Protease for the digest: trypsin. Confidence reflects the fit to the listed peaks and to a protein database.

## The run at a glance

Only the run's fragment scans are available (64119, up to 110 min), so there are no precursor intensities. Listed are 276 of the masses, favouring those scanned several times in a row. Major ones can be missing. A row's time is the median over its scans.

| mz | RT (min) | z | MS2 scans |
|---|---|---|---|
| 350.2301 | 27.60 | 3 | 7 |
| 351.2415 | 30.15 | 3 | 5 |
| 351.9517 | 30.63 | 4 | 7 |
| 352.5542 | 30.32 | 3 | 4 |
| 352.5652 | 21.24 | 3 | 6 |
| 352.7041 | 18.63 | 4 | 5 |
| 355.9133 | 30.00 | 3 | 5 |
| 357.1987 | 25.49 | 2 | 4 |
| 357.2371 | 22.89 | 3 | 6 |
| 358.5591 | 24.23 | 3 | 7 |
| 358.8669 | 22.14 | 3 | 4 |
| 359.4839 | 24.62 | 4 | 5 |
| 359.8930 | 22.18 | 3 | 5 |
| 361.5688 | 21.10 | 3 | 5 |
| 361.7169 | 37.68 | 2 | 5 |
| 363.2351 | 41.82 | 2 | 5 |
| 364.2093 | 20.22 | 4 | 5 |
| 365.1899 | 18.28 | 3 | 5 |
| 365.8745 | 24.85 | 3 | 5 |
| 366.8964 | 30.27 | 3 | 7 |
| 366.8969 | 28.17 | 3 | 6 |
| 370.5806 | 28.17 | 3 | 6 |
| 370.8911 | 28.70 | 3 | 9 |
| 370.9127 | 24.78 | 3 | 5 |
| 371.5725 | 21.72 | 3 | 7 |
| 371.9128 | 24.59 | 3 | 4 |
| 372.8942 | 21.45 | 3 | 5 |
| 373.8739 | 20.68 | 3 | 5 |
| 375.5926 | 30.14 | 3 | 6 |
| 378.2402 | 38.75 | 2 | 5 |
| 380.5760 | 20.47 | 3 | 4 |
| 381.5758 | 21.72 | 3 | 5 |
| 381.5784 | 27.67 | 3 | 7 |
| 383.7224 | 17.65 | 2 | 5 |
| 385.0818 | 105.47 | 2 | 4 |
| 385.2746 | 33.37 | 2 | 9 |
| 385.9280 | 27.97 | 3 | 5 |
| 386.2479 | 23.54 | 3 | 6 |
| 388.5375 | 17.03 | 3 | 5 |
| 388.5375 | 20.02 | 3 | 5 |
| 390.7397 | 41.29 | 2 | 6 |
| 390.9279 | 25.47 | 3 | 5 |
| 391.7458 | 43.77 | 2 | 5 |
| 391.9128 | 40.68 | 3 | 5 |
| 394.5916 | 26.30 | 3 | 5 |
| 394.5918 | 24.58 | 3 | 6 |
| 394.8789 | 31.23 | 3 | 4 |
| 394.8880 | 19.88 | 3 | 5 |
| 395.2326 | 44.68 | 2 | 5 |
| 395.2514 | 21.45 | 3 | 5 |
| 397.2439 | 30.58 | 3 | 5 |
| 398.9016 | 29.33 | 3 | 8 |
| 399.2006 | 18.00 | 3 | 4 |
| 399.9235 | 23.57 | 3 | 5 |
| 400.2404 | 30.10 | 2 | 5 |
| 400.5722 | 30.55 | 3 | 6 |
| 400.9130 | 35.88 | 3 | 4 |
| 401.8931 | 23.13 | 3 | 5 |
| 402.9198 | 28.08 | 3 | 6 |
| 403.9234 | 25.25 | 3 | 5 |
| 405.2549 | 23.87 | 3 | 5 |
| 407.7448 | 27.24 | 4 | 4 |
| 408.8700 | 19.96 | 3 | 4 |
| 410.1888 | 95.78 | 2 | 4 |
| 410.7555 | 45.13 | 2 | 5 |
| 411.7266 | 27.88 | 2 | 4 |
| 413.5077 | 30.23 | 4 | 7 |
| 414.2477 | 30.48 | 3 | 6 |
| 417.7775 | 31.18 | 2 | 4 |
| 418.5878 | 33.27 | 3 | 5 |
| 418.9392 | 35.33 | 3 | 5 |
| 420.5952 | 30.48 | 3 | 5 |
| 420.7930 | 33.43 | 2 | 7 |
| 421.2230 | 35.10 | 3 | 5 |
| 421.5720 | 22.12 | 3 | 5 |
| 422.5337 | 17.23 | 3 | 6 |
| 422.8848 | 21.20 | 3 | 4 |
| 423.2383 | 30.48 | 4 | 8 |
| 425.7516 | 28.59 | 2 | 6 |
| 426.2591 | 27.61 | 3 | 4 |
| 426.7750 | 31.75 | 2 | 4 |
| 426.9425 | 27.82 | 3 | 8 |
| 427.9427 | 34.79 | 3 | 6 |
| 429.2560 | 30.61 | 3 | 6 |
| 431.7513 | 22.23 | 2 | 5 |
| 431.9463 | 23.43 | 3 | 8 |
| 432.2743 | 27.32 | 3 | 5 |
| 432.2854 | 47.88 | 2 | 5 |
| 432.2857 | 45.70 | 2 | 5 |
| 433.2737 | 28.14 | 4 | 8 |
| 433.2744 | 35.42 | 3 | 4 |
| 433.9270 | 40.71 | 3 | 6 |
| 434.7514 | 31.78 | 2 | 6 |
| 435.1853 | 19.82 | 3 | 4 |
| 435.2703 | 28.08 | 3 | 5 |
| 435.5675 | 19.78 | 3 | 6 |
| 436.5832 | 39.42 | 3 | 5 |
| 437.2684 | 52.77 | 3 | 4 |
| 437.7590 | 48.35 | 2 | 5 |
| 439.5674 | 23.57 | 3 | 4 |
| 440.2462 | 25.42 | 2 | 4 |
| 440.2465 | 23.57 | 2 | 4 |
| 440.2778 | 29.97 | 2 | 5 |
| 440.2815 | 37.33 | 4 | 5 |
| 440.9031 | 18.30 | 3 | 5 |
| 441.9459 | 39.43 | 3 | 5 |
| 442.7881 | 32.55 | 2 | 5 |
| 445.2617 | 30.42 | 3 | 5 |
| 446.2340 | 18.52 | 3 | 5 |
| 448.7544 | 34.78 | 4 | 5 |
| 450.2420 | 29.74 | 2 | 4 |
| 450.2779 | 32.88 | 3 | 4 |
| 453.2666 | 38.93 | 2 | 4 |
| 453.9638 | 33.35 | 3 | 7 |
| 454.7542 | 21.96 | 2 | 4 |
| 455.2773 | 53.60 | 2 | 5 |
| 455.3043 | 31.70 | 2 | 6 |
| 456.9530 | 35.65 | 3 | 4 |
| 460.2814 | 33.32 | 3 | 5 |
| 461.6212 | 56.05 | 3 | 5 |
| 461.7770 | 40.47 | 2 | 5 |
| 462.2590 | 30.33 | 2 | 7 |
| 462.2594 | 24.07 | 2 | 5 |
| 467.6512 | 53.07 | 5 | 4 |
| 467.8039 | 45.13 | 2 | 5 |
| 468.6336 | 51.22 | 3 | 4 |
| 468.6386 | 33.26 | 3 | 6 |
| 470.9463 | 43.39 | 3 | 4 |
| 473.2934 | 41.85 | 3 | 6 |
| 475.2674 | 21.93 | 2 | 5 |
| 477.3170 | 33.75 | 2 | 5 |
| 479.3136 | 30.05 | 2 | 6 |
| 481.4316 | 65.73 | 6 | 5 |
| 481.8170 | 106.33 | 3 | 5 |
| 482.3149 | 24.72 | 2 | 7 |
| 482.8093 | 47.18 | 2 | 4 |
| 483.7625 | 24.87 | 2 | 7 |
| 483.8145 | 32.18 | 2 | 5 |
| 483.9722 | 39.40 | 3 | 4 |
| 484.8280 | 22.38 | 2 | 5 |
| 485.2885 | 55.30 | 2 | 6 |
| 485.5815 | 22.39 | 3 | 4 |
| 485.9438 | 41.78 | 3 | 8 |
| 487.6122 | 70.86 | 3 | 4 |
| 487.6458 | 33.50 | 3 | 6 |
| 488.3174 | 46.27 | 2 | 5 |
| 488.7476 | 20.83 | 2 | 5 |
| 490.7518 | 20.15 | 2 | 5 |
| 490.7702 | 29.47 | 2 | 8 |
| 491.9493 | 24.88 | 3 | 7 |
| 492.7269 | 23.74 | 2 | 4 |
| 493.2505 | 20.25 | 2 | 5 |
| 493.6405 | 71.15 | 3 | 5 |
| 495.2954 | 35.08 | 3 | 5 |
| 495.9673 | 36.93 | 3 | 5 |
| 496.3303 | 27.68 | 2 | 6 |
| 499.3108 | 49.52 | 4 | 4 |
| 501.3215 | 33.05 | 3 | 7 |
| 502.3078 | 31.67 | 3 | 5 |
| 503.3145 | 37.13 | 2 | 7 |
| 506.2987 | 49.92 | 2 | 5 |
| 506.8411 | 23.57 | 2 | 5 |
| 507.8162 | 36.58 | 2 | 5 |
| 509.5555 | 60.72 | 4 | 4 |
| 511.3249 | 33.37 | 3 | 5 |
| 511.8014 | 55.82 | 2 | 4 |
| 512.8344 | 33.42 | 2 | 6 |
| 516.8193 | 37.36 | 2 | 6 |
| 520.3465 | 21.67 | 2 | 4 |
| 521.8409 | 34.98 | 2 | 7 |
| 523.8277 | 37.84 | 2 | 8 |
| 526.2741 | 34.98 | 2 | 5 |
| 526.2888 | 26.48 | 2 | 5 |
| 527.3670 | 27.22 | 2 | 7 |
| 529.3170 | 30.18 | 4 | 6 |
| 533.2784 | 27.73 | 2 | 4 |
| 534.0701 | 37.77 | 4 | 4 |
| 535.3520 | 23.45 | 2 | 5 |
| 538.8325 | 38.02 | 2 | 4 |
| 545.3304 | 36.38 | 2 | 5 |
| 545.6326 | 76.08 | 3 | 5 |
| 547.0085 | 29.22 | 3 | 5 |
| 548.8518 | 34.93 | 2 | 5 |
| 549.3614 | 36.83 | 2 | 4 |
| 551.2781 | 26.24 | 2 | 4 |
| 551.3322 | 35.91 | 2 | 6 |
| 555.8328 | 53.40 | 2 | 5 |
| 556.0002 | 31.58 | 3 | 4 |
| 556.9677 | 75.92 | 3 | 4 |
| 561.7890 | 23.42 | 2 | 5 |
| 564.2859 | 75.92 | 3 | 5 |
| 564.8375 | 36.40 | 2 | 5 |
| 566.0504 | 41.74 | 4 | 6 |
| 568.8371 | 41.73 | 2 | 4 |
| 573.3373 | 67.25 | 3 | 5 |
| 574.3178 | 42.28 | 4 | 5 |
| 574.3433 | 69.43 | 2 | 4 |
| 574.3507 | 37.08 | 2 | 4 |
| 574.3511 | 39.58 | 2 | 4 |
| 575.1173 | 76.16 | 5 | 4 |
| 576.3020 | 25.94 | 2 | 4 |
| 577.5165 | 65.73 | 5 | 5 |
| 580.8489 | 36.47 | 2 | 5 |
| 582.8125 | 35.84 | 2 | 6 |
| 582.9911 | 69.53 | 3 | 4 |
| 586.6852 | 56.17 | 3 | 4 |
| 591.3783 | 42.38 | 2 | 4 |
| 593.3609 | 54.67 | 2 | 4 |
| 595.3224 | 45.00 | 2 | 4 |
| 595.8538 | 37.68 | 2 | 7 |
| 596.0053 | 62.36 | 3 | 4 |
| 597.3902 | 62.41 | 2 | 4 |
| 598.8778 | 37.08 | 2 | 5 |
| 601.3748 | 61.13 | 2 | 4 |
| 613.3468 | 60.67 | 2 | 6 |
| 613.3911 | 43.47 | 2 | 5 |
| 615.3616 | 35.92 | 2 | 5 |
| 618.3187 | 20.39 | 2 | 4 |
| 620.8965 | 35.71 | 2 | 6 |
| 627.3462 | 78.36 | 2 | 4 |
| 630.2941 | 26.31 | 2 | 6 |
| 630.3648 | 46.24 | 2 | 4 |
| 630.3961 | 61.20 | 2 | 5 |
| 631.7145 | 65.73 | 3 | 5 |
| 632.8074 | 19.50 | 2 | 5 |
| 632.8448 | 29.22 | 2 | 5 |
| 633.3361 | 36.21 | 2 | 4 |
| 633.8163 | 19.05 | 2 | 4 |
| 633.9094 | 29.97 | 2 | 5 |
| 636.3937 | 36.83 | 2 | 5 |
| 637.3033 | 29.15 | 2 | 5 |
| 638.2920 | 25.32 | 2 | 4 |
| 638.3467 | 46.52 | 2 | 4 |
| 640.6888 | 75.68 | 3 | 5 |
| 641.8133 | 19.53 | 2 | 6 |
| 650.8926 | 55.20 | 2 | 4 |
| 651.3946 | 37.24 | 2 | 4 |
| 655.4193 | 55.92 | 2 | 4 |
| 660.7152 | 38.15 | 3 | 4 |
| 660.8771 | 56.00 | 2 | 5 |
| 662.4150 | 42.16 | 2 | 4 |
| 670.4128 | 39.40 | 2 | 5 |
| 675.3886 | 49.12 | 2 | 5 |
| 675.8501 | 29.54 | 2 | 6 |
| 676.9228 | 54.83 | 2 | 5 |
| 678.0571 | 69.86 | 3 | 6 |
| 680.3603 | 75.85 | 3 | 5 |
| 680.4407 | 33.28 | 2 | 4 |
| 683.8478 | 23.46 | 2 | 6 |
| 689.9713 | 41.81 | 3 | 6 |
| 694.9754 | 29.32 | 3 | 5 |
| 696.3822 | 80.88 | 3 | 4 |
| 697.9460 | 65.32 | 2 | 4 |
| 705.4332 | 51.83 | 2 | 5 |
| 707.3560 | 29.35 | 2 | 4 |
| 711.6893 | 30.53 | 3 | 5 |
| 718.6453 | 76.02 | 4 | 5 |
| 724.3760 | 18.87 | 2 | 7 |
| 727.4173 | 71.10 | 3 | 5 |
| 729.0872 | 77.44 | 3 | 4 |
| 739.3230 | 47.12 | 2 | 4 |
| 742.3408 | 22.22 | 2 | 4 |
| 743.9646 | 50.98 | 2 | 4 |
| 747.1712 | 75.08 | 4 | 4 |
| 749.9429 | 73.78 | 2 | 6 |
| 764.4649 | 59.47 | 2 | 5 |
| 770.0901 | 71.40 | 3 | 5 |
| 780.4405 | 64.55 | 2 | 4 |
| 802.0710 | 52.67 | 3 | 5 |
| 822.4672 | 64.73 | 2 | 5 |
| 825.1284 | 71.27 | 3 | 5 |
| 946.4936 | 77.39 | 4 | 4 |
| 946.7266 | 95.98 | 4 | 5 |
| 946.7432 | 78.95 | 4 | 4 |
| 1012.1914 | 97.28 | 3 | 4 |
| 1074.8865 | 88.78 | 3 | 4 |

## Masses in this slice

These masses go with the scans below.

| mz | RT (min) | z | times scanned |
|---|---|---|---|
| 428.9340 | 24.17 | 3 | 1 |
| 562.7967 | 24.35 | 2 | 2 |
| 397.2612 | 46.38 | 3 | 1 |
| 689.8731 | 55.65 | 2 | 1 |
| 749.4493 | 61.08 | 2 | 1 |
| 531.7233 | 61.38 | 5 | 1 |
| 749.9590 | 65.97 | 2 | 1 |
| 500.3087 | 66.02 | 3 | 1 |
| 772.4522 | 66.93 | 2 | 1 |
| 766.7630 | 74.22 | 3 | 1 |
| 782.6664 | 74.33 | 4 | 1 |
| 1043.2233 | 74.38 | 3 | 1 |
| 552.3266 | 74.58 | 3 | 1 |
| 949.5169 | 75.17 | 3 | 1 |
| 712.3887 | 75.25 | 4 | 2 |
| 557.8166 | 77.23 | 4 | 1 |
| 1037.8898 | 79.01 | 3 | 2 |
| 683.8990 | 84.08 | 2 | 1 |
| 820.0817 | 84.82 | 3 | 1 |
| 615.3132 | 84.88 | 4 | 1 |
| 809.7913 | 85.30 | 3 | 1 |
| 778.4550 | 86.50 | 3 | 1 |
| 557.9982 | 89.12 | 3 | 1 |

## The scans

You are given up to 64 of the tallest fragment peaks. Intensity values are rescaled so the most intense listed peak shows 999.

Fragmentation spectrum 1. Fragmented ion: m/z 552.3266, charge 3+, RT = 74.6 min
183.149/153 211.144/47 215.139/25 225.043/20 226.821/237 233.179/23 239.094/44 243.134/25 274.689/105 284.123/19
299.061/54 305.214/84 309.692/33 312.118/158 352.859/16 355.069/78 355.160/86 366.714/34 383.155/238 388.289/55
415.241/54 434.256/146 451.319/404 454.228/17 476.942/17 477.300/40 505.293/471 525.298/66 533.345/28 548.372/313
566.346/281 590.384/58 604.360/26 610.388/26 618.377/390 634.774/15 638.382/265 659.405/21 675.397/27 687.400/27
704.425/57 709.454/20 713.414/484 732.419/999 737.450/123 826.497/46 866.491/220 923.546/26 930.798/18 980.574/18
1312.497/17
Peak identities:
- 451.319: y1 +K[+304.2071]
- 566.346: y2 +D
- 713.414: y3 +F
- 826.497: y4 +L
- 923.546: y5 +P
- 434.256: b1 +[+304.2071]-E
- 505.293: b2 +A
- 618.377: b3 +I
- 732.419: b4 +N
- 477.300: a2
- 590.384: a3
- 704.425: a4
- 183.149: PL-CO internal
- 211.144: PL internal
- 305.214: whole tag
Interpretation: [+304.2071]-EAINPLFDK[+304.2071]
P(correct): 99%

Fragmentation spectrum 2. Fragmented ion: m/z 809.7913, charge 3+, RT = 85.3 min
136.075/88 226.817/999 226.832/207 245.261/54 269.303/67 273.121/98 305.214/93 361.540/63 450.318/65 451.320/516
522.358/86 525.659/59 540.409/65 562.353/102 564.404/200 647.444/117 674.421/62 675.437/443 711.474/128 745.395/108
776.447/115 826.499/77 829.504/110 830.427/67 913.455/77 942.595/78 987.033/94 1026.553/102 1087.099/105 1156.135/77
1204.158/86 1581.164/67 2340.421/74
Peak identities:
- 451.320: y1 +K[+304.2071]
- 564.404: y2 +I
- 711.474: y3 +F
- 826.499: y4 +D
- 562.353: b3 +[+304.2071]-SLG
- 675.437: b4 +L
- 829.504: b6 +PG
- 942.595: b7 +L
- 647.444: a4
- 305.214: whole tag
Interpretation: [+304.2071]-SLGLPGLTTEQEADFIK[+304.2071]
P(correct): 99%

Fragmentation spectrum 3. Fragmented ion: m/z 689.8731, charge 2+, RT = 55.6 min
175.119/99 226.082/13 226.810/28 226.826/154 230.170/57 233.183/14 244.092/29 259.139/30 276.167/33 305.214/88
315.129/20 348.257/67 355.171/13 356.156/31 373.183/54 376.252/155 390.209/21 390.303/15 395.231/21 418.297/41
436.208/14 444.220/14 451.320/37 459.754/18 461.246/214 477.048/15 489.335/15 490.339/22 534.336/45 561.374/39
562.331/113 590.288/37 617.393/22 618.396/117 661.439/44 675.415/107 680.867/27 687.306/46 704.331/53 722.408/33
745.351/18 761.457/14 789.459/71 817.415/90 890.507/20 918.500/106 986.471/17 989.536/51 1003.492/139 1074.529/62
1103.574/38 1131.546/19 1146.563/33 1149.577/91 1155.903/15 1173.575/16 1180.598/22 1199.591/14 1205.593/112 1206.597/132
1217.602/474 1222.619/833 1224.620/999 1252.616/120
Peak identities:
- 175.119: y1 +R
- 276.167: y2 +T
- 390.209: y3 +N
- 461.246: y4 +A
- 590.288: y5 +E
- 704.331: y6 +N
- 817.415: y7 +L
- 1003.492: y8 +W
- 376.252: b1 +[+304.2071]-A
- 562.331: b2 +W
- 675.415: b3 +L
- 789.459: b4 +N
- 918.500: b5 +E
- 989.536: b6 +A
- 1103.574: b7 +N
- 259.139: y2-NH3
- 373.183: y3-NH3
- 444.220: y4-NH3
- 687.306: y6-NH3
- 986.471: y8-NH3
- 348.257: a1
- 534.336: a2
- 761.457: a4
- 890.507: a5
- 680.867: prec-H2O++
- 315.129: NEA internal
- 305.214: whole tag
Interpretation: [+304.2071]-AWLNEANTR
P(correct): 99%

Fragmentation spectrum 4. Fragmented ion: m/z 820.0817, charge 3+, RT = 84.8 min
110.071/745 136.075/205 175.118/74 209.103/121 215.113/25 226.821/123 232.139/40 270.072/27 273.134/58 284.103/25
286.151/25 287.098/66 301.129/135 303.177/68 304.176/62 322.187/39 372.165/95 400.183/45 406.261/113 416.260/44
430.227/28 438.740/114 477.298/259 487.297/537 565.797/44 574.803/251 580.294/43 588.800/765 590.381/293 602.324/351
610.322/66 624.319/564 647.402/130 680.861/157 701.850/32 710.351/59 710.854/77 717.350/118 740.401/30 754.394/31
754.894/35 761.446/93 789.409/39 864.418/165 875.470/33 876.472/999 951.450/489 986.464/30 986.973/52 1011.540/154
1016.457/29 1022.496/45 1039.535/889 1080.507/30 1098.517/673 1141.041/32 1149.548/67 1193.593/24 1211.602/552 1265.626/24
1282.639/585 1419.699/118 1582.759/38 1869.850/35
Peak identities:
- 175.118: y1 +R
- 232.139: y2 +G
- 303.177: y3 +A
- 416.260: y4 +L
- 487.297: y5 +A
- 602.324: y6 +D
- 717.350: y7 +D
- 864.418: y8 +F
- 951.450: y9 +S
- 1098.517: y10 +F
- 1211.602: y11 +L
- 1282.639: y12 +A
- 1419.699: y13 +H
- 710.351: y13++
- 1582.759: y14 +Y
- 406.261: b1 +[+304.2071]-T
- 477.298: b2 +A
- 590.381: b3 +L
- 647.402: b4 +G
- 761.446: b5 +N
- 876.472: b6 +D
- 1039.535: b7 +Y
- 588.800: b8++ +H
- 624.319: b9++ +A
- 680.861: b10++ +L
- 754.394: b11++ +F
- 986.464: b15++
- 215.113: y2-NH3
- 286.151: y3-NH3
- 1080.507: y10-H2O
- 1193.593: y11-H2O
- 1011.540: a7
- 209.103: HA internal
- 273.134: YH-CO internal
- 287.098: GND internal
- 301.129: YH internal
- 322.187: HAL internal
- 372.165: YHA internal
- 400.183: LGND internal
- 110.071: imm(H)
- 136.075: imm(Y)
- 710.854: y13++ iso1
- 754.894: b11++ iso1
- 986.973: b15++ iso1
Interpretation: [+304.2071]-TALGNDYHALFSFDDALAGR
P(correct): 99%

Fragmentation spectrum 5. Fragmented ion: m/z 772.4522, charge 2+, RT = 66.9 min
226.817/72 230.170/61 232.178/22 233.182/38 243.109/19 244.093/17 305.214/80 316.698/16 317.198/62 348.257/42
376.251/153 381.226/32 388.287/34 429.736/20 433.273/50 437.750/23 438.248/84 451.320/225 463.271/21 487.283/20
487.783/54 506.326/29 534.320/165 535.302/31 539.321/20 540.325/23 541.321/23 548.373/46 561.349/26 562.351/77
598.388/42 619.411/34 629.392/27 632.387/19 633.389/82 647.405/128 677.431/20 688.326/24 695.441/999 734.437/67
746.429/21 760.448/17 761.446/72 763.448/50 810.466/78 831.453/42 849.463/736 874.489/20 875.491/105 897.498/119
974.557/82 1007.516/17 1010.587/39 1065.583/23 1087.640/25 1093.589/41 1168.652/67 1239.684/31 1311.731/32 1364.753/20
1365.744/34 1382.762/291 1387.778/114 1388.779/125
Peak identities:
- 451.320: y1 +K[+304.2071]
- 598.388: y2 +F
- 695.441: y3 +P
- 810.466: y4 +D
- 897.498: y5 +S
- 1010.587: y6 +I
- 1168.652: y8 +GT
- 376.251: b1 +[+304.2071]-A
- 433.273: b2 +G
- 534.320: b3 +T
- 647.405: b4 +I
- 734.437: b5 +S
- 849.463: b6 +D
- 1093.589: b8 +PF
- 677.431: y3-H2O
- 629.392: b4-H2O
- 831.453: b6-H2O
- 348.257: a1
- 506.326: a3
- 619.411: a4
- 1065.583: a8
- 763.448: prec-H2O++
- 305.214: whole tag
Interpretation: [+304.2071]-AGTISDPFK[+304.2071]
P(correct): 99%

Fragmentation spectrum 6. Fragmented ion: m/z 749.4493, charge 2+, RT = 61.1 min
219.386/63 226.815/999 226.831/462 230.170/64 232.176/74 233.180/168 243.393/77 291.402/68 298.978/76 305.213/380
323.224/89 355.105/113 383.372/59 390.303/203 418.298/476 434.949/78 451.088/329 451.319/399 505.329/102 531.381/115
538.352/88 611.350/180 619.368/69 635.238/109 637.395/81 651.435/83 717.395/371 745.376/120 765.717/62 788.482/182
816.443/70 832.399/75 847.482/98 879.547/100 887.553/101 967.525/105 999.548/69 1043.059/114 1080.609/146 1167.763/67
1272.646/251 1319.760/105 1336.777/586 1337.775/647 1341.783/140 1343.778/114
Peak identities:
- 451.319: y1 +K[+304.2071]
- 611.350: y2 +C[+57.0215]
- 967.525: y5 +EQV
- 1080.609: y6 +I
- 418.298: b1 +[+304.2071]-I
- 531.381: b2 +I
- 788.482: b4 +EQ
- 887.553: b5 +V
- 390.303: a1
- 305.213: whole tag
Interpretation: [+304.2071]-IIEQVC[+57.0215]K[+304.2071]
P(correct): 98%
Further peaks fit a co-eluting peptide: [+304.2071]-ISNVELSK[+304.2071], charge 2, m/z 749.46; its peaks: b2 505.329, y2 538.352, b3 619.368, y3 651.435, b5 847.482, y5 879.547

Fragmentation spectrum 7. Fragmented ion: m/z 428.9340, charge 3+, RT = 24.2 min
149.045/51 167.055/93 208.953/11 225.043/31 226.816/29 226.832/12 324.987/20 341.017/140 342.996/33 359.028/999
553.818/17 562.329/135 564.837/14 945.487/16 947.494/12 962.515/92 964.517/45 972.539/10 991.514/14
Peak identities: none
Interpretation: [+304.2071]-K[+304.2071]AGGSTR
P(correct): 60%
Runners-up: another sequence or form, probability 40%

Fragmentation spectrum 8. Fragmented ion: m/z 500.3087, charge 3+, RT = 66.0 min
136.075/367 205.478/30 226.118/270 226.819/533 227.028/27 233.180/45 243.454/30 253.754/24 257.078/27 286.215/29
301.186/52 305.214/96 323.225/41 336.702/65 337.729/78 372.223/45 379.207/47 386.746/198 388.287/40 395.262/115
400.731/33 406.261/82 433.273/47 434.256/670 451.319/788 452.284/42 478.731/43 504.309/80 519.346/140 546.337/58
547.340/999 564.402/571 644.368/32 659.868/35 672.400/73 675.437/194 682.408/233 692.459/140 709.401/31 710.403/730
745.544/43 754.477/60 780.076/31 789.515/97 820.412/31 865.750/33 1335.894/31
Peak identities:
- 451.319: y1 +K[+304.2071]
- 564.402: y2 +L
- 692.459: y3 +Q
- 789.515: y4 +P
- 395.262: y4++
- 434.256: b1 +[+304.2071]-E
- 547.340: b2 +L
- 710.403: b3 +Y
- 675.437: y3-NH3
- 386.746: y4-NH3++
- 406.261: a1
- 519.346: a2
- 682.408: a3
- 226.118: PQ internal
- 136.075: imm(Y)
- 305.214: whole tag
Interpretation: [+304.2071]-ELYPQLK[+304.2071]
P(correct): 99%

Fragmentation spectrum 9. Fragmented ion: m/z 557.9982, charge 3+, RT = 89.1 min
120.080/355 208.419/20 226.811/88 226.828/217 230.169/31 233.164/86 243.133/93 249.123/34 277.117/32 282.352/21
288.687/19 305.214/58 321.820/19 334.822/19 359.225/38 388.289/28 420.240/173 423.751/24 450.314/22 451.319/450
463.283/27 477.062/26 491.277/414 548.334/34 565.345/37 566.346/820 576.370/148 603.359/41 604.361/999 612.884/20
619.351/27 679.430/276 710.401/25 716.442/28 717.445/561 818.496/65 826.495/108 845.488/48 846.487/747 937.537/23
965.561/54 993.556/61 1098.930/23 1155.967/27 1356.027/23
Peak identities:
- 451.319: y1 +K[+304.2071]
- 566.346: y2 +N[+0.9840]
- 679.430: y3 +L
- 826.495: y4 +F
- 420.240: b1 +[+304.2071]-D
- 491.277: b2 +A
- 604.361: b3 +I
- 717.445: b4 +L
- 846.487: b5 +E
- 993.556: b6 +F
- 548.334: y2-H2O
- 937.537: y5-H2O
- 463.283: a2
- 576.370: a3
- 818.496: a5
- 965.561: a6
- 243.133: LE internal
- 249.123: EF-CO internal
- 277.117: EF internal
- 120.080: imm(F)
- 305.214: whole tag
Interpretation: [+304.2071]-DAILEFLN[+0.9840]K[+304.2071]
P(correct): 99%

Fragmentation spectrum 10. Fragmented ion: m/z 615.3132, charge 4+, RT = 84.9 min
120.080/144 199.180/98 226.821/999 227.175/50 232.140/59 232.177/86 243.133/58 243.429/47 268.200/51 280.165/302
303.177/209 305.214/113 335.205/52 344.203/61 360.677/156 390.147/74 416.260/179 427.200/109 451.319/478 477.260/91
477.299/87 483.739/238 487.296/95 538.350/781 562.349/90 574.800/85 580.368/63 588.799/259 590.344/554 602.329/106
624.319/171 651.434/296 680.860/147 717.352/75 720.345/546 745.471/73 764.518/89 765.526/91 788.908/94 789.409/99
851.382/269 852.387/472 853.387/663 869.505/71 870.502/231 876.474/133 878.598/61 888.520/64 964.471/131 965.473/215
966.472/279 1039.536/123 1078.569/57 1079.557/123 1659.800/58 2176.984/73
The same neutral mass as scan 4, in a different charge state and at about the same time. The peaks in common include that scan's b9++, b10++, y2, y3, y4, y5, y6 and y7.
Peak identities:
- 232.140: y2 +GR
- 303.177: y3 +A
- 416.260: y4 +L
- 487.296: y5 +A
- 602.329: y6 +D
- 717.352: y7 +D
- 477.299: b2 +[+304.2071]-TA
- 876.474: b6
- 1039.536: b7 +Y
- 588.799: b8++ +H
- 624.319: b9++ +A
- 680.860: b10++ +L
- 788.908: b12-H2O++
- 120.080: imm(F)
- 305.214: whole tag
- 789.409: b12-H2O++ iso1
Interpretation: [+304.2071]-TALGNDYHALFSFDDALAGR
P(correct): 99%

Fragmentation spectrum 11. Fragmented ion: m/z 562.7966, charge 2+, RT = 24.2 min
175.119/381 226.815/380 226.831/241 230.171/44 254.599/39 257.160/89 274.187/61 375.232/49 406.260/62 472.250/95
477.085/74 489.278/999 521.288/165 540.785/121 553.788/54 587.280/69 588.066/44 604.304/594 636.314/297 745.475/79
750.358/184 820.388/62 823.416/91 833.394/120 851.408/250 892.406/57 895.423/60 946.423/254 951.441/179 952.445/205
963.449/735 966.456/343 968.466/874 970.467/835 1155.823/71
Peak identities:
- 175.119: y1 +R
- 274.187: y2 +V
- 375.232: y3 +T
- 489.278: y4 +N
- 604.304: y5 +D
- 406.260: b1 +[+304.2071]-T
- 521.288: b2 +D
- 636.314: b3 +D
- 750.358: b4 +N
- 851.408: b5 +T
- 257.160: y2-NH3
- 472.250: y4-NH3
- 587.280: y5-NH3
- 833.394: b5-H2O
- 823.416: a5
- 553.788: prec-H2O++
Interpretation: [+304.2071]-TDDNTVR
P(correct): 99%

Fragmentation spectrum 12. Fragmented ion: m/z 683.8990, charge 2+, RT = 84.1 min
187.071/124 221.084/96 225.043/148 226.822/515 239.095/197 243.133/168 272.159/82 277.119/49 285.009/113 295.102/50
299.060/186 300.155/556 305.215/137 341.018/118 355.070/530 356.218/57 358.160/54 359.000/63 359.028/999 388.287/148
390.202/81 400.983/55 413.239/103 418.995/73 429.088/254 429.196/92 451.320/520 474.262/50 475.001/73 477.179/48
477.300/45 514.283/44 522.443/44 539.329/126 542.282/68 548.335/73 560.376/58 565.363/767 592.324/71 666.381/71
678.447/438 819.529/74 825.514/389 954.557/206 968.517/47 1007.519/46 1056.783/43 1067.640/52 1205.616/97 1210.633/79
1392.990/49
Peak identities:
- 451.320: y1 +K[+304.2071]
- 565.363: y2 +N
- 678.447: y3 +L
- 825.514: y4 +F
- 954.557: y5 +E
- 1067.640: y6 +L
- 187.071: b2 +DA
- 300.155: b3 +I
- 413.239: b4 +L
- 542.282: b5 +E
- 548.335: y2-NH3
- 272.159: a3
- 514.283: a5
- 356.218: ILE internal
- 390.202: LEF internal
- 305.215: whole tag
Interpretation: DAILEFLNK[+304.2071]
P(correct): 99%

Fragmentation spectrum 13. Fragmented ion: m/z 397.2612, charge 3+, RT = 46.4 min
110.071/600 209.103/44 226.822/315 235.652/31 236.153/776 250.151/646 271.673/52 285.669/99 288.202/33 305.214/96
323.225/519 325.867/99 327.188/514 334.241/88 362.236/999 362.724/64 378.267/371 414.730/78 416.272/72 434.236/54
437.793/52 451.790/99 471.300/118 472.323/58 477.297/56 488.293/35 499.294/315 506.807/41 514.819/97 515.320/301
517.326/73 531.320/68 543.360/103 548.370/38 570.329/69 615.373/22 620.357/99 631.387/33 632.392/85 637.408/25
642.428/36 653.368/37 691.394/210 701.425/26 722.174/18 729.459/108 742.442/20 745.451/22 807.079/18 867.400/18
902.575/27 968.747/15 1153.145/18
Peak identities:
- 288.202: y2 +LR
- 472.323: y4 +IA
- 543.360: y5 +A
- 642.428: y6 +V
- 729.459: y7 +S
- 416.272: b5++
- 902.575: b6 +A
- 451.790: b6++
- 531.320: b2-NH3
- 701.425: b4-NH3
- 305.214: whole tag
Interpretation: [+304.2071]-RSVAIALR
P(correct): 90%

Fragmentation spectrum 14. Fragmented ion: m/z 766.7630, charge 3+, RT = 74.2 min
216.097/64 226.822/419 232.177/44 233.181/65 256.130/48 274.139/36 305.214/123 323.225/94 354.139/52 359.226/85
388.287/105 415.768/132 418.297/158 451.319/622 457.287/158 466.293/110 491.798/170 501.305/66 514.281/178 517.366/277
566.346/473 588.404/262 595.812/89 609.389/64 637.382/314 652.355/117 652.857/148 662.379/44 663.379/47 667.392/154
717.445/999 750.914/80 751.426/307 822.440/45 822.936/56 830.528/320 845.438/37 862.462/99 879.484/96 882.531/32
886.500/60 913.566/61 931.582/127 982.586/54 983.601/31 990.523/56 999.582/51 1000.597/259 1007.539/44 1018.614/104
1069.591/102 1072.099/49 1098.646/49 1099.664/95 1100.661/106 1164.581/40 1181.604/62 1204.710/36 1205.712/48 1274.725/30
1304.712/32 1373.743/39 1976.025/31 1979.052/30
Peak identities:
- 451.319: y1 +K[+304.2071]
- 566.346: y2 +D
- 637.382: y3 +A
- 751.426: y4 +N
- 879.484: y5 +Q
- 1007.539: y6 +Q
- 1181.604: y8 +SS
- 418.297: b1 +[+304.2071]-L
- 517.366: b2 +V
- 588.404: b3 +A
- 717.445: b4 +E
- 830.528: b5 +I
- 931.582: b6 +T
- 1018.614: b7 +S
- 1204.710: b9 +VS
- 862.462: y5-NH3
- 990.523: y6-NH3
- 1164.581: y8-NH3
- 913.566: b6-H2O
- 1000.597: b7-H2O
- 1099.664: b8-H2O
- 216.097: SQ internal
- 256.130: SVS-H2O internal
- 274.139: SVS internal
- 305.214: whole tag
- 1100.661: b8-H2O iso1
- 1205.712: b9 iso1
Interpretation: [+304.2071]-LVAEITSVSSQQNADK[+304.2071]
P(correct): 99%

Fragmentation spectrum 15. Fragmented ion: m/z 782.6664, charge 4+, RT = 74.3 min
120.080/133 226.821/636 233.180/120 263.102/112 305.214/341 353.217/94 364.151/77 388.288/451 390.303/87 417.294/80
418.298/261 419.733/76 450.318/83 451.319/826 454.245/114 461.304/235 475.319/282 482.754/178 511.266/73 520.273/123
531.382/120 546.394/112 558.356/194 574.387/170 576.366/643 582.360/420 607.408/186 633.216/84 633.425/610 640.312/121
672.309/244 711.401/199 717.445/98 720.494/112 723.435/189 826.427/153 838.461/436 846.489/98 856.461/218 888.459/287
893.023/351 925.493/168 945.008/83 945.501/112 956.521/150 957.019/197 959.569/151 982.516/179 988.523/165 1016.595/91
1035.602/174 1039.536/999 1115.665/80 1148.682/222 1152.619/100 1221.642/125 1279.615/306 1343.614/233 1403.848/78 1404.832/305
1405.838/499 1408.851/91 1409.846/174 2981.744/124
Peak identities:
- 451.319: y1 +K[+304.2071]
- 582.360: y2 +M
- 711.401: y3 +E
- 826.427: y4 +D
- 1343.614: y9
- 672.309: y9++
- 888.459: y10++ +K[+304.2071]
- 945.008: y11++ +I
- 988.523: y12++ +S
- 475.319: b2 +[+304.2071]-GL
- 576.366: b3 +T
- 723.435: b4 +F
- 838.461: b5 +D
- 925.493: b6 +S
- 982.516: b7 +G
- 1039.536: b8 +G
- 1152.619: b9 +I
- 893.023: b12++ +SIK[+304.2071]
- 1279.615: y9-CH4SO
- 640.312: y9-CH4SO++
- 856.461: y10-CH4SO++
- 956.521: y12-CH4SO++
- 558.356: b3-H2O
- 1221.642: b10-H2O
- 263.102: FD internal
- 364.151: TFD internal
- 546.394: IK[+304.2071] internal
- 633.216: PSEGM[+15.9949]D internal
- 633.425: SIK[+304.2071] internal
- 120.080: imm(F)
- 305.214: whole tag
- 945.501: y11++ iso1
- 957.019: y12-CH4SO++ iso1
Interpretation: [+304.2071]-GLTFDSGGISIK[+304.2071]PSEGM[+15.9949]DEMK[+304.2071]
P(correct): 99%

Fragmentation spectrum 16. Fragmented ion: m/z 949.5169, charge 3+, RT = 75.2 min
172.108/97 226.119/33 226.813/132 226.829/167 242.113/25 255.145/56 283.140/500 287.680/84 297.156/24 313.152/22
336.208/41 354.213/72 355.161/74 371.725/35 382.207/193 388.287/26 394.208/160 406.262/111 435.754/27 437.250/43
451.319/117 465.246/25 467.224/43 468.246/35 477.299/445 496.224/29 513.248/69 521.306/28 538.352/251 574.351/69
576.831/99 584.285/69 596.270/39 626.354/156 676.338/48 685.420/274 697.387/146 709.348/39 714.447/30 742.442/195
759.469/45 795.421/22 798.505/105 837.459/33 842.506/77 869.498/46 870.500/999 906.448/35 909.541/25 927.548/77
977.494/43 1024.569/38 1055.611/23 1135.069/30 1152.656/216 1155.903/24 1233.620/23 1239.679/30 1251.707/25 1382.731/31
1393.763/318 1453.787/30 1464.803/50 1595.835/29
Peak identities:
- 451.319: y1 +K[+304.2071]
- 538.352: y2 +S
- 685.420: y3 +F
- 798.505: y4 +L
- 927.548: y5 +E
- 1055.611: y6 +Q
- 576.831: y7++ +P
- 1239.679: y8 +S
- 1393.763: y10 +PG
- 697.387: y10++
- 1464.803: y11 +A
- 1595.835: y12 +M
- 406.262: b1 +[+304.2071]-T
- 477.299: b2 +A
- 574.351: b3 +P
- 742.442: b5 +PA
- 870.500: b6 +Q
- 1024.569: b8 +PG
- 1251.707: b10 +QV
- 1382.731: b11 +M
- 1453.787: b12 +A
- 909.541: y5-H2O
- 714.447: a5
- 842.506: a6
- 226.119: QP internal
- 242.113: PGS internal
- 283.140: QPG internal
- 297.156: PAQ internal
- 313.152: SPQ internal
- 355.161: PQE internal
- 382.207: PGQV internal
- 394.208: PPAQ internal
- 467.224: PGSPQ internal
- 468.246: PQEL internal
- 513.248: PGQVM internal
- 584.285: PGQVMA internal
- 596.270: PGSPQE internal
Interpretation: [+304.2071]-TAPPAQPGQVMAPGSPQELFSK[+304.2071]
P(correct): 99%

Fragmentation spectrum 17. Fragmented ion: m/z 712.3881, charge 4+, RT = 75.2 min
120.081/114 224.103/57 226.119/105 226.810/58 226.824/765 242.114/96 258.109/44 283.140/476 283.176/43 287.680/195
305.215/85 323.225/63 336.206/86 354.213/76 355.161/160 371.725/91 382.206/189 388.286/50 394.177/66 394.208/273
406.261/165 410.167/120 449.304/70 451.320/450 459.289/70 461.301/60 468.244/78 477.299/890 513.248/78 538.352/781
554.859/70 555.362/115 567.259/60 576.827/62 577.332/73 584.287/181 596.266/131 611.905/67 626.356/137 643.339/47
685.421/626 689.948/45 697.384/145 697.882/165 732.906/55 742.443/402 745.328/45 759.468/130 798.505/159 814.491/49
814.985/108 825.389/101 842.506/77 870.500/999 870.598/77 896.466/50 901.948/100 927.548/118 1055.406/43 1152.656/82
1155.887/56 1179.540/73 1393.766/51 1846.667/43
Same neutral mass as scan 16, at another charge and at about the same time. The peaks in common include scan 16's y1, y2, y3, y4, y5, y7++, y10 and y10++.
Peak identities:
- 451.320: y1 +K[+304.2071]
- 538.352: y2 +S
- 685.421: y3 +F
- 798.505: y4 +L
- 927.548: y5 +E
- 1152.656: y7 +PQ
- 576.827: y7++
- 1393.766: y10 +PGS
- 697.384: y10++
- 732.906: y11++ +A
- 406.261: b1 +[+304.2071]-T
- 477.299: b2 +A
- 742.443: b5 +PPA
- 870.500: b6 +Q
- 459.289: b2-H2O
- 449.304: a2
- 842.506: a6
- 224.103: PGS-H2O internal
- 226.119: QP internal
- 242.114: PGS internal
- 258.109: QE internal
- 283.140: QPG internal
- 355.161: PQE internal
- 382.206: PGQV internal
- 394.208: PPAQ internal
- 468.244: PQEL internal
- 513.248: PGQVM internal
- 584.287: PGQVMA internal
- 596.266: PGSPQE internal
- 120.081: imm(F)
- 305.215: whole tag
- 577.332: y7++ iso1
- 697.882: y10++ iso1
Interpretation: [+304.2071]-TAPPAQPGQVMAPGSPQELFSK[+304.2071]
P(correct): 99%

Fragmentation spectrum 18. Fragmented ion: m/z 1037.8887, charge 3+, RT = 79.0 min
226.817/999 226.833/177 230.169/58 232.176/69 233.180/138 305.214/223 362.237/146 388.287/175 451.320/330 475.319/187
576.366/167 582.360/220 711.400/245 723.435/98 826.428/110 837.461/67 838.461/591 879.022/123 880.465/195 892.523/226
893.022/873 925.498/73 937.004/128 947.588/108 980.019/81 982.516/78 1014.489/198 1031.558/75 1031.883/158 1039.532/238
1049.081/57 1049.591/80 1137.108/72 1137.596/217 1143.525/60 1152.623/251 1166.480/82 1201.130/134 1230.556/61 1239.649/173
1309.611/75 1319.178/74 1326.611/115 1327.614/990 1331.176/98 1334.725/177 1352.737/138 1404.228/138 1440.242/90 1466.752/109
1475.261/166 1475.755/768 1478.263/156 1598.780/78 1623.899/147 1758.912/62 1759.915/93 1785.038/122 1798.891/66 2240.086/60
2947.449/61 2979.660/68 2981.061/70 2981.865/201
Compared with scan 15, the neutral mass is about 15.99 Da lighter. Recurring here: scan 15's b7, b8, b9, b12++, y1, y2, y3 and y4. Shifted by that mass, divided by the ion's charge: that scan's y9 to 1327.614, y10++ to 880.465, y11++ to 937.004.
Peak identities:
- 451.320: y1 +K[+304.2071]
- 582.360: y2 +M
- 711.400: y3 +E
- 826.428: y4 +D
- 1014.489: y6 +GM
- 1143.525: y7 +E
- 1230.556: y8 +S
- 1327.614: y9 +P
- 1759.915: y10 +K[+304.2071]
- 880.465: y10++
- 937.004: y11++ +I
- 1137.596: y16++
- 1319.178: y19++ +TFD
- 362.237: b1 +[+304.2071]-G
- 475.319: b2 +L
- 576.366: b3 +T
- 723.435: b4 +F
- 838.461: b5 +D
- 925.498: b6 +S
- 982.516: b7 +G
- 1039.532: b8 +G
- 1152.623: b9 +I
- 1239.649: b10 +S
- 1352.737: b11 +I
- 1785.038: b12 +K[+304.2071]
- 893.022: b12++
- 1049.591: b15++ +PSE
- 1201.130: b18++ +GMD
- 1331.176: b20++ +EM
- 1309.611: y9-H2O
- 1334.725: b11-H2O
- 1031.883: prec-H2O+++
- 305.214: whole tag
Interpretation: [+304.2071]-GLTFDSGGISIK[+304.2071]PSEGMDEMK[+304.2071]
P(correct): 99%

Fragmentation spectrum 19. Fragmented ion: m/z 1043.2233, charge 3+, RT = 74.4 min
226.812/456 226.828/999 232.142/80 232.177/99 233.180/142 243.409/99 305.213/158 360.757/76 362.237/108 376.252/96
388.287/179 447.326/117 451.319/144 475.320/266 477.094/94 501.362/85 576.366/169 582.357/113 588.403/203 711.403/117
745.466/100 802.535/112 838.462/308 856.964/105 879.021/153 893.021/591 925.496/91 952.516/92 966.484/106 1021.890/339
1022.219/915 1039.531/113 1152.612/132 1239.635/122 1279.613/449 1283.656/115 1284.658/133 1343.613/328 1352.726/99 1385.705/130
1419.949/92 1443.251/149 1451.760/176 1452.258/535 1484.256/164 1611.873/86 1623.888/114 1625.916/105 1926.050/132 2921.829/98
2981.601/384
Same neutral mass as scan 15, in a different charge state and at about the same time. The peaks in common include scan 15's b6, b8, b9, b12++, y1, y2, y3 and y9.
Peak identities:
- 451.319: y1 +K[+304.2071]
- 582.357: y2 +M
- 711.403: y3 +E
- 1343.613: y9
- 362.237: b1 +[+304.2071]-G
- 475.320: b2 +L
- 576.366: b3 +T
- 838.462: b5 +FD
- 925.496: b6 +S
- 1039.531: b8 +GG
- 1152.612: b9 +I
- 1239.635: b10 +S
- 1352.726: b11 +I
- 893.021: b12++ +K[+304.2071]
- 966.484: y6-CH4SO
- 1279.613: y9-CH4SO
- 447.326: a2
- 1021.890: prec-CH4SO+++
- 305.213: whole tag
- 1022.219: prec-CH4SO+++ iso1
Interpretation: [+304.2071]-GLTFDSGGISIK[+304.2071]PSEGM[+15.9949]DEMK[+304.2071]
P(correct): 95%

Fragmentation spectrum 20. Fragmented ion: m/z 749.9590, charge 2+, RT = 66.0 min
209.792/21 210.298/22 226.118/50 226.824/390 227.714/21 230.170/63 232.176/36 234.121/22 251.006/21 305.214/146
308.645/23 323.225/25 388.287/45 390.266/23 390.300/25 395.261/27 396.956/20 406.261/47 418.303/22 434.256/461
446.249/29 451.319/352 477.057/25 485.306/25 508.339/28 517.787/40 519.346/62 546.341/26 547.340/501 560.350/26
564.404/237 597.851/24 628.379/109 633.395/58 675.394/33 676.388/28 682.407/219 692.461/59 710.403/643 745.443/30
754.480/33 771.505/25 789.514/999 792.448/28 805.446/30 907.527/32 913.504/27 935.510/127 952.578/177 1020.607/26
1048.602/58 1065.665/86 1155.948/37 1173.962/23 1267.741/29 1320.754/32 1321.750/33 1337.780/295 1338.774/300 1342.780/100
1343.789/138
Same neutral mass as scan 8, in a different charge state and at about the same time. Shared peaks include that scan's b1, b2, b3, y1, y2, y3, y4 and y4++.
Peak identities:
- 451.319: y1 +K[+304.2071]
- 564.404: y2 +L
- 692.461: y3 +Q
- 789.514: y4 +P
- 395.261: y4++
- 952.578: y5 +Y
- 1065.665: y6 +L
- 434.256: b1 +[+304.2071]-E
- 547.340: b2 +L
- 710.403: b3 +Y
- 935.510: b5 +PQ
- 1048.602: b6 +L
- 771.505: y4-H2O
- 406.261: a1
- 519.346: a2
- 682.407: a3
- 1020.607: a6
- 226.118: PQ internal
- 305.214: whole tag
Interpretation: [+304.2071]-ELYPQLK[+304.2071]
P(correct): 99%

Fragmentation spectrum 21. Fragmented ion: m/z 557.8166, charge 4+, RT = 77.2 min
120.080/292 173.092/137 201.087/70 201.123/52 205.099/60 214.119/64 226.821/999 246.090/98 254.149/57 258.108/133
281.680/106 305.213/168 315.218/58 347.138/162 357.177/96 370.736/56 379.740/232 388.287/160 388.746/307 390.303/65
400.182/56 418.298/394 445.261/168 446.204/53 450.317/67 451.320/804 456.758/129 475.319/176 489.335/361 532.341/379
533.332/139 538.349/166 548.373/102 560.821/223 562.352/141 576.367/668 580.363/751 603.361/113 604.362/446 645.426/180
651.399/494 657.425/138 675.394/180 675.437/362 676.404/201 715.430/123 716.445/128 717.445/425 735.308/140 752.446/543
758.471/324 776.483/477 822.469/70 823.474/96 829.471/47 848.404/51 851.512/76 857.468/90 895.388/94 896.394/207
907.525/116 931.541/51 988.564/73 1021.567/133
Peak identities:
- 451.320: y1 +K[+304.2071]
- 580.363: y2 +E
- 651.399: y3 +A
- 752.446: y4 +T
- 851.512: y5 +V
- 418.298: b1 +[+304.2071]-I
- 475.319: b2 +G
- 576.367: b3 +T
- 675.437: b4 +V
- 776.483: b5 +T
- 907.525: b6 +M
- 1021.567: b7 +N
- 562.352: y2-H2O
- 281.680: y2-H2O++
- 657.425: b4-H2O
- 758.471: b5-H2O
- 390.303: a1
- 548.373: a3
- 173.092: TA internal
- 201.087: EA internal
- 201.123: TV internal
- 214.119: NV internal
- 246.090: MN internal
- 258.108: GEA internal
- 347.138: TMN internal
- 357.177: VGEA internal
- 400.182: NVGE internal
- 446.204: VTMN internal
- 305.213: whole tag
Interpretation: [+304.2071]-IGTVTMNVGEAVTAEK[+304.2071]
P(correct): 99%
Further peaks fit a co-eluting peptide: [+304.2071]-DIALVDGFK[+304.2071]S, charge 3, m/z 558.33; its peaks: y2 538.349, b3 604.362, b4 717.445, y5 857.468, b6 931.541, b7 988.564

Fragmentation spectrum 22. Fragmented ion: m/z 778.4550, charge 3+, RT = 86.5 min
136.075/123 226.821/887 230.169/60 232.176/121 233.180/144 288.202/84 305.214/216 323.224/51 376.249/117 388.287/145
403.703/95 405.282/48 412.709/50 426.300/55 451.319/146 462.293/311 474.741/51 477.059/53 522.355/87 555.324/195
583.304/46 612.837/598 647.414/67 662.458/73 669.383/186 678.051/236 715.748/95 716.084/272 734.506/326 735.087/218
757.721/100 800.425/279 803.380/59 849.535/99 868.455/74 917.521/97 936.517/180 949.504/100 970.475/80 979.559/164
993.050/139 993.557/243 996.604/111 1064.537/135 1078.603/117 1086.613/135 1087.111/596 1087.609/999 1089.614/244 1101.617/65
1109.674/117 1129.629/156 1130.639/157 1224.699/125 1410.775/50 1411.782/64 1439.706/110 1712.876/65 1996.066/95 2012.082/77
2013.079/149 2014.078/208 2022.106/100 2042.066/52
Peak identities:
- 734.506: y4
- 849.535: y5 +D
- 996.604: y6 +F
- 1109.674: y7 +L
- 1224.699: y8 +D
- 1410.775: y10 +AD
- 979.559: y12++ +K[+304.2071]D
- 376.249: b1 +[+304.2071]-A
- 462.293: b3++ +K[+304.2071]D
- 555.324: b5++ +AD
- 612.837: b6++ +D
- 669.383: b7++ +L
- 800.425: b9++ +FD
- 1101.617: b12++ +K[+304.2071]LG
- 305.214: whole tag
- 1411.782: y10 iso1
Interpretation: [+304.2071]-AK[+304.2071]DADDLFDK[+304.2071]LGI
P(correct): 99%

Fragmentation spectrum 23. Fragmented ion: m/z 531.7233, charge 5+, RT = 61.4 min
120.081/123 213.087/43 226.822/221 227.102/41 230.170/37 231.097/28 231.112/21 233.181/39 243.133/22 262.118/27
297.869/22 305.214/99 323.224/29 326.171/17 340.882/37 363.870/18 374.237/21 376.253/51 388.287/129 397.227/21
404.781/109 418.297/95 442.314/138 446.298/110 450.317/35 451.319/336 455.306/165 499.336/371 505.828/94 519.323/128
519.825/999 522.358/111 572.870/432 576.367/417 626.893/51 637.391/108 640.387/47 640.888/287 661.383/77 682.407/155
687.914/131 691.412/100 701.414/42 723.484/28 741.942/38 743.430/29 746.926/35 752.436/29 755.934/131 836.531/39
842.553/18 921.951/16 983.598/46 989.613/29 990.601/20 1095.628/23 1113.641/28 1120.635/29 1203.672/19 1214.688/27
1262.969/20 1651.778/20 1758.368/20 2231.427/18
Peak identities:
- 451.319: y1 +K[+304.2071]
- 442.314: y2++ +K[+304.2071]
- 499.336: y3++ +N
- 572.870: y4++ +F
- 637.391: y5++ +E
- 687.914: y6++ +T
- 752.436: y7++ +E
- 376.253: b1 +[+304.2071]-A
- 404.781: b2++ +K[+304.2071]
- 455.306: b3++ +T
- 519.825: b4++ +E
- 576.367: b5++ +L
- 640.888: b6++ +E
- 691.412: b7++ +T
- 755.934: b8++ +E
- 743.430: y7-H2O++
- 446.298: b3-H2O++
- 682.407: b7-H2O++
- 746.926: b8-H2O++
- 213.087: TE-H2O internal
- 231.097: TE internal
- 243.133: EL internal
- 262.118: FN internal
- 120.081: imm(F)
- 305.214: whole tag
Interpretation: [+304.2071]-AK[+304.2071]TELETEFNK[+304.2071]K[+304.2071]
P(correct): 99%

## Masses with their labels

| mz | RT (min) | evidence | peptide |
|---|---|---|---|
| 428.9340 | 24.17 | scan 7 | [+304.2071]-K[+304.2071]AGGSTR (uncertain) |
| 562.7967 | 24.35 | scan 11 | [+304.2071]-TDDNTVR |
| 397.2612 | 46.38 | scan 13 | [+304.2071]-RSVAIALR |
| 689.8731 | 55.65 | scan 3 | [+304.2071]-AWLNEANTR |
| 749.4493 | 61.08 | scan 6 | [+304.2071]-IIEQVC[+57.0215]K[+304.2071] |
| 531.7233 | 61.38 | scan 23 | [+304.2071]-AK[+304.2071]TELETEFNK[+304.2071]K[+304.2071] |
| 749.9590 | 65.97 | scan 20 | [+304.2071]-ELYPQLK[+304.2071] |
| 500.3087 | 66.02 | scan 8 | [+304.2071]-ELYPQLK[+304.2071] |
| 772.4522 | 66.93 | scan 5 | [+304.2071]-AGTISDPFK[+304.2071] |
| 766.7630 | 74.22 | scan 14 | [+304.2071]-LVAEITSVSSQQNADK[+304.2071] |
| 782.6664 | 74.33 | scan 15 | [+304.2071]-GLTFDSGGISIK[+304.2071]PSEGM[+15.9949]DEMK[+304.2071] |
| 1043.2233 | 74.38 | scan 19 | [+304.2071]-GLTFDSGGISIK[+304.2071]PSEGM[+15.9949]DEMK[+304.2071] |
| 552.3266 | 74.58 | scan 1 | [+304.2071]-EAINPLFDK[+304.2071] |
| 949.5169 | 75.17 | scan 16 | [+304.2071]-TAPPAQPGQVMAPGSPQELFSK[+304.2071] |
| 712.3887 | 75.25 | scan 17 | [+304.2071]-TAPPAQPGQVMAPGSPQELFSK[+304.2071] |
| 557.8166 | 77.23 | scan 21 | [+304.2071]-IGTVTMNVGEAVTAEK[+304.2071] |
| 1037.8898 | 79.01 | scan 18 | [+304.2071]-GLTFDSGGISIK[+304.2071]PSEGMDEMK[+304.2071] |
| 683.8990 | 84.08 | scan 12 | DAILEFLNK[+304.2071] |
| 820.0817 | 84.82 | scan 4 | [+304.2071]-TALGNDYHALFSFDDALAGR |
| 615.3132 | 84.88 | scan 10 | [+304.2071]-TALGNDYHALFSFDDALAGR |
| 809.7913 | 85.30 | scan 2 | [+304.2071]-SLGLPGLTTEQEADFIK[+304.2071] |
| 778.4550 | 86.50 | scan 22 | [+304.2071]-AK[+304.2071]DADDLFDK[+304.2071]LGI |
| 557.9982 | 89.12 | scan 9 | [+304.2071]-DAILEFLN[+0.9840]K[+304.2071] |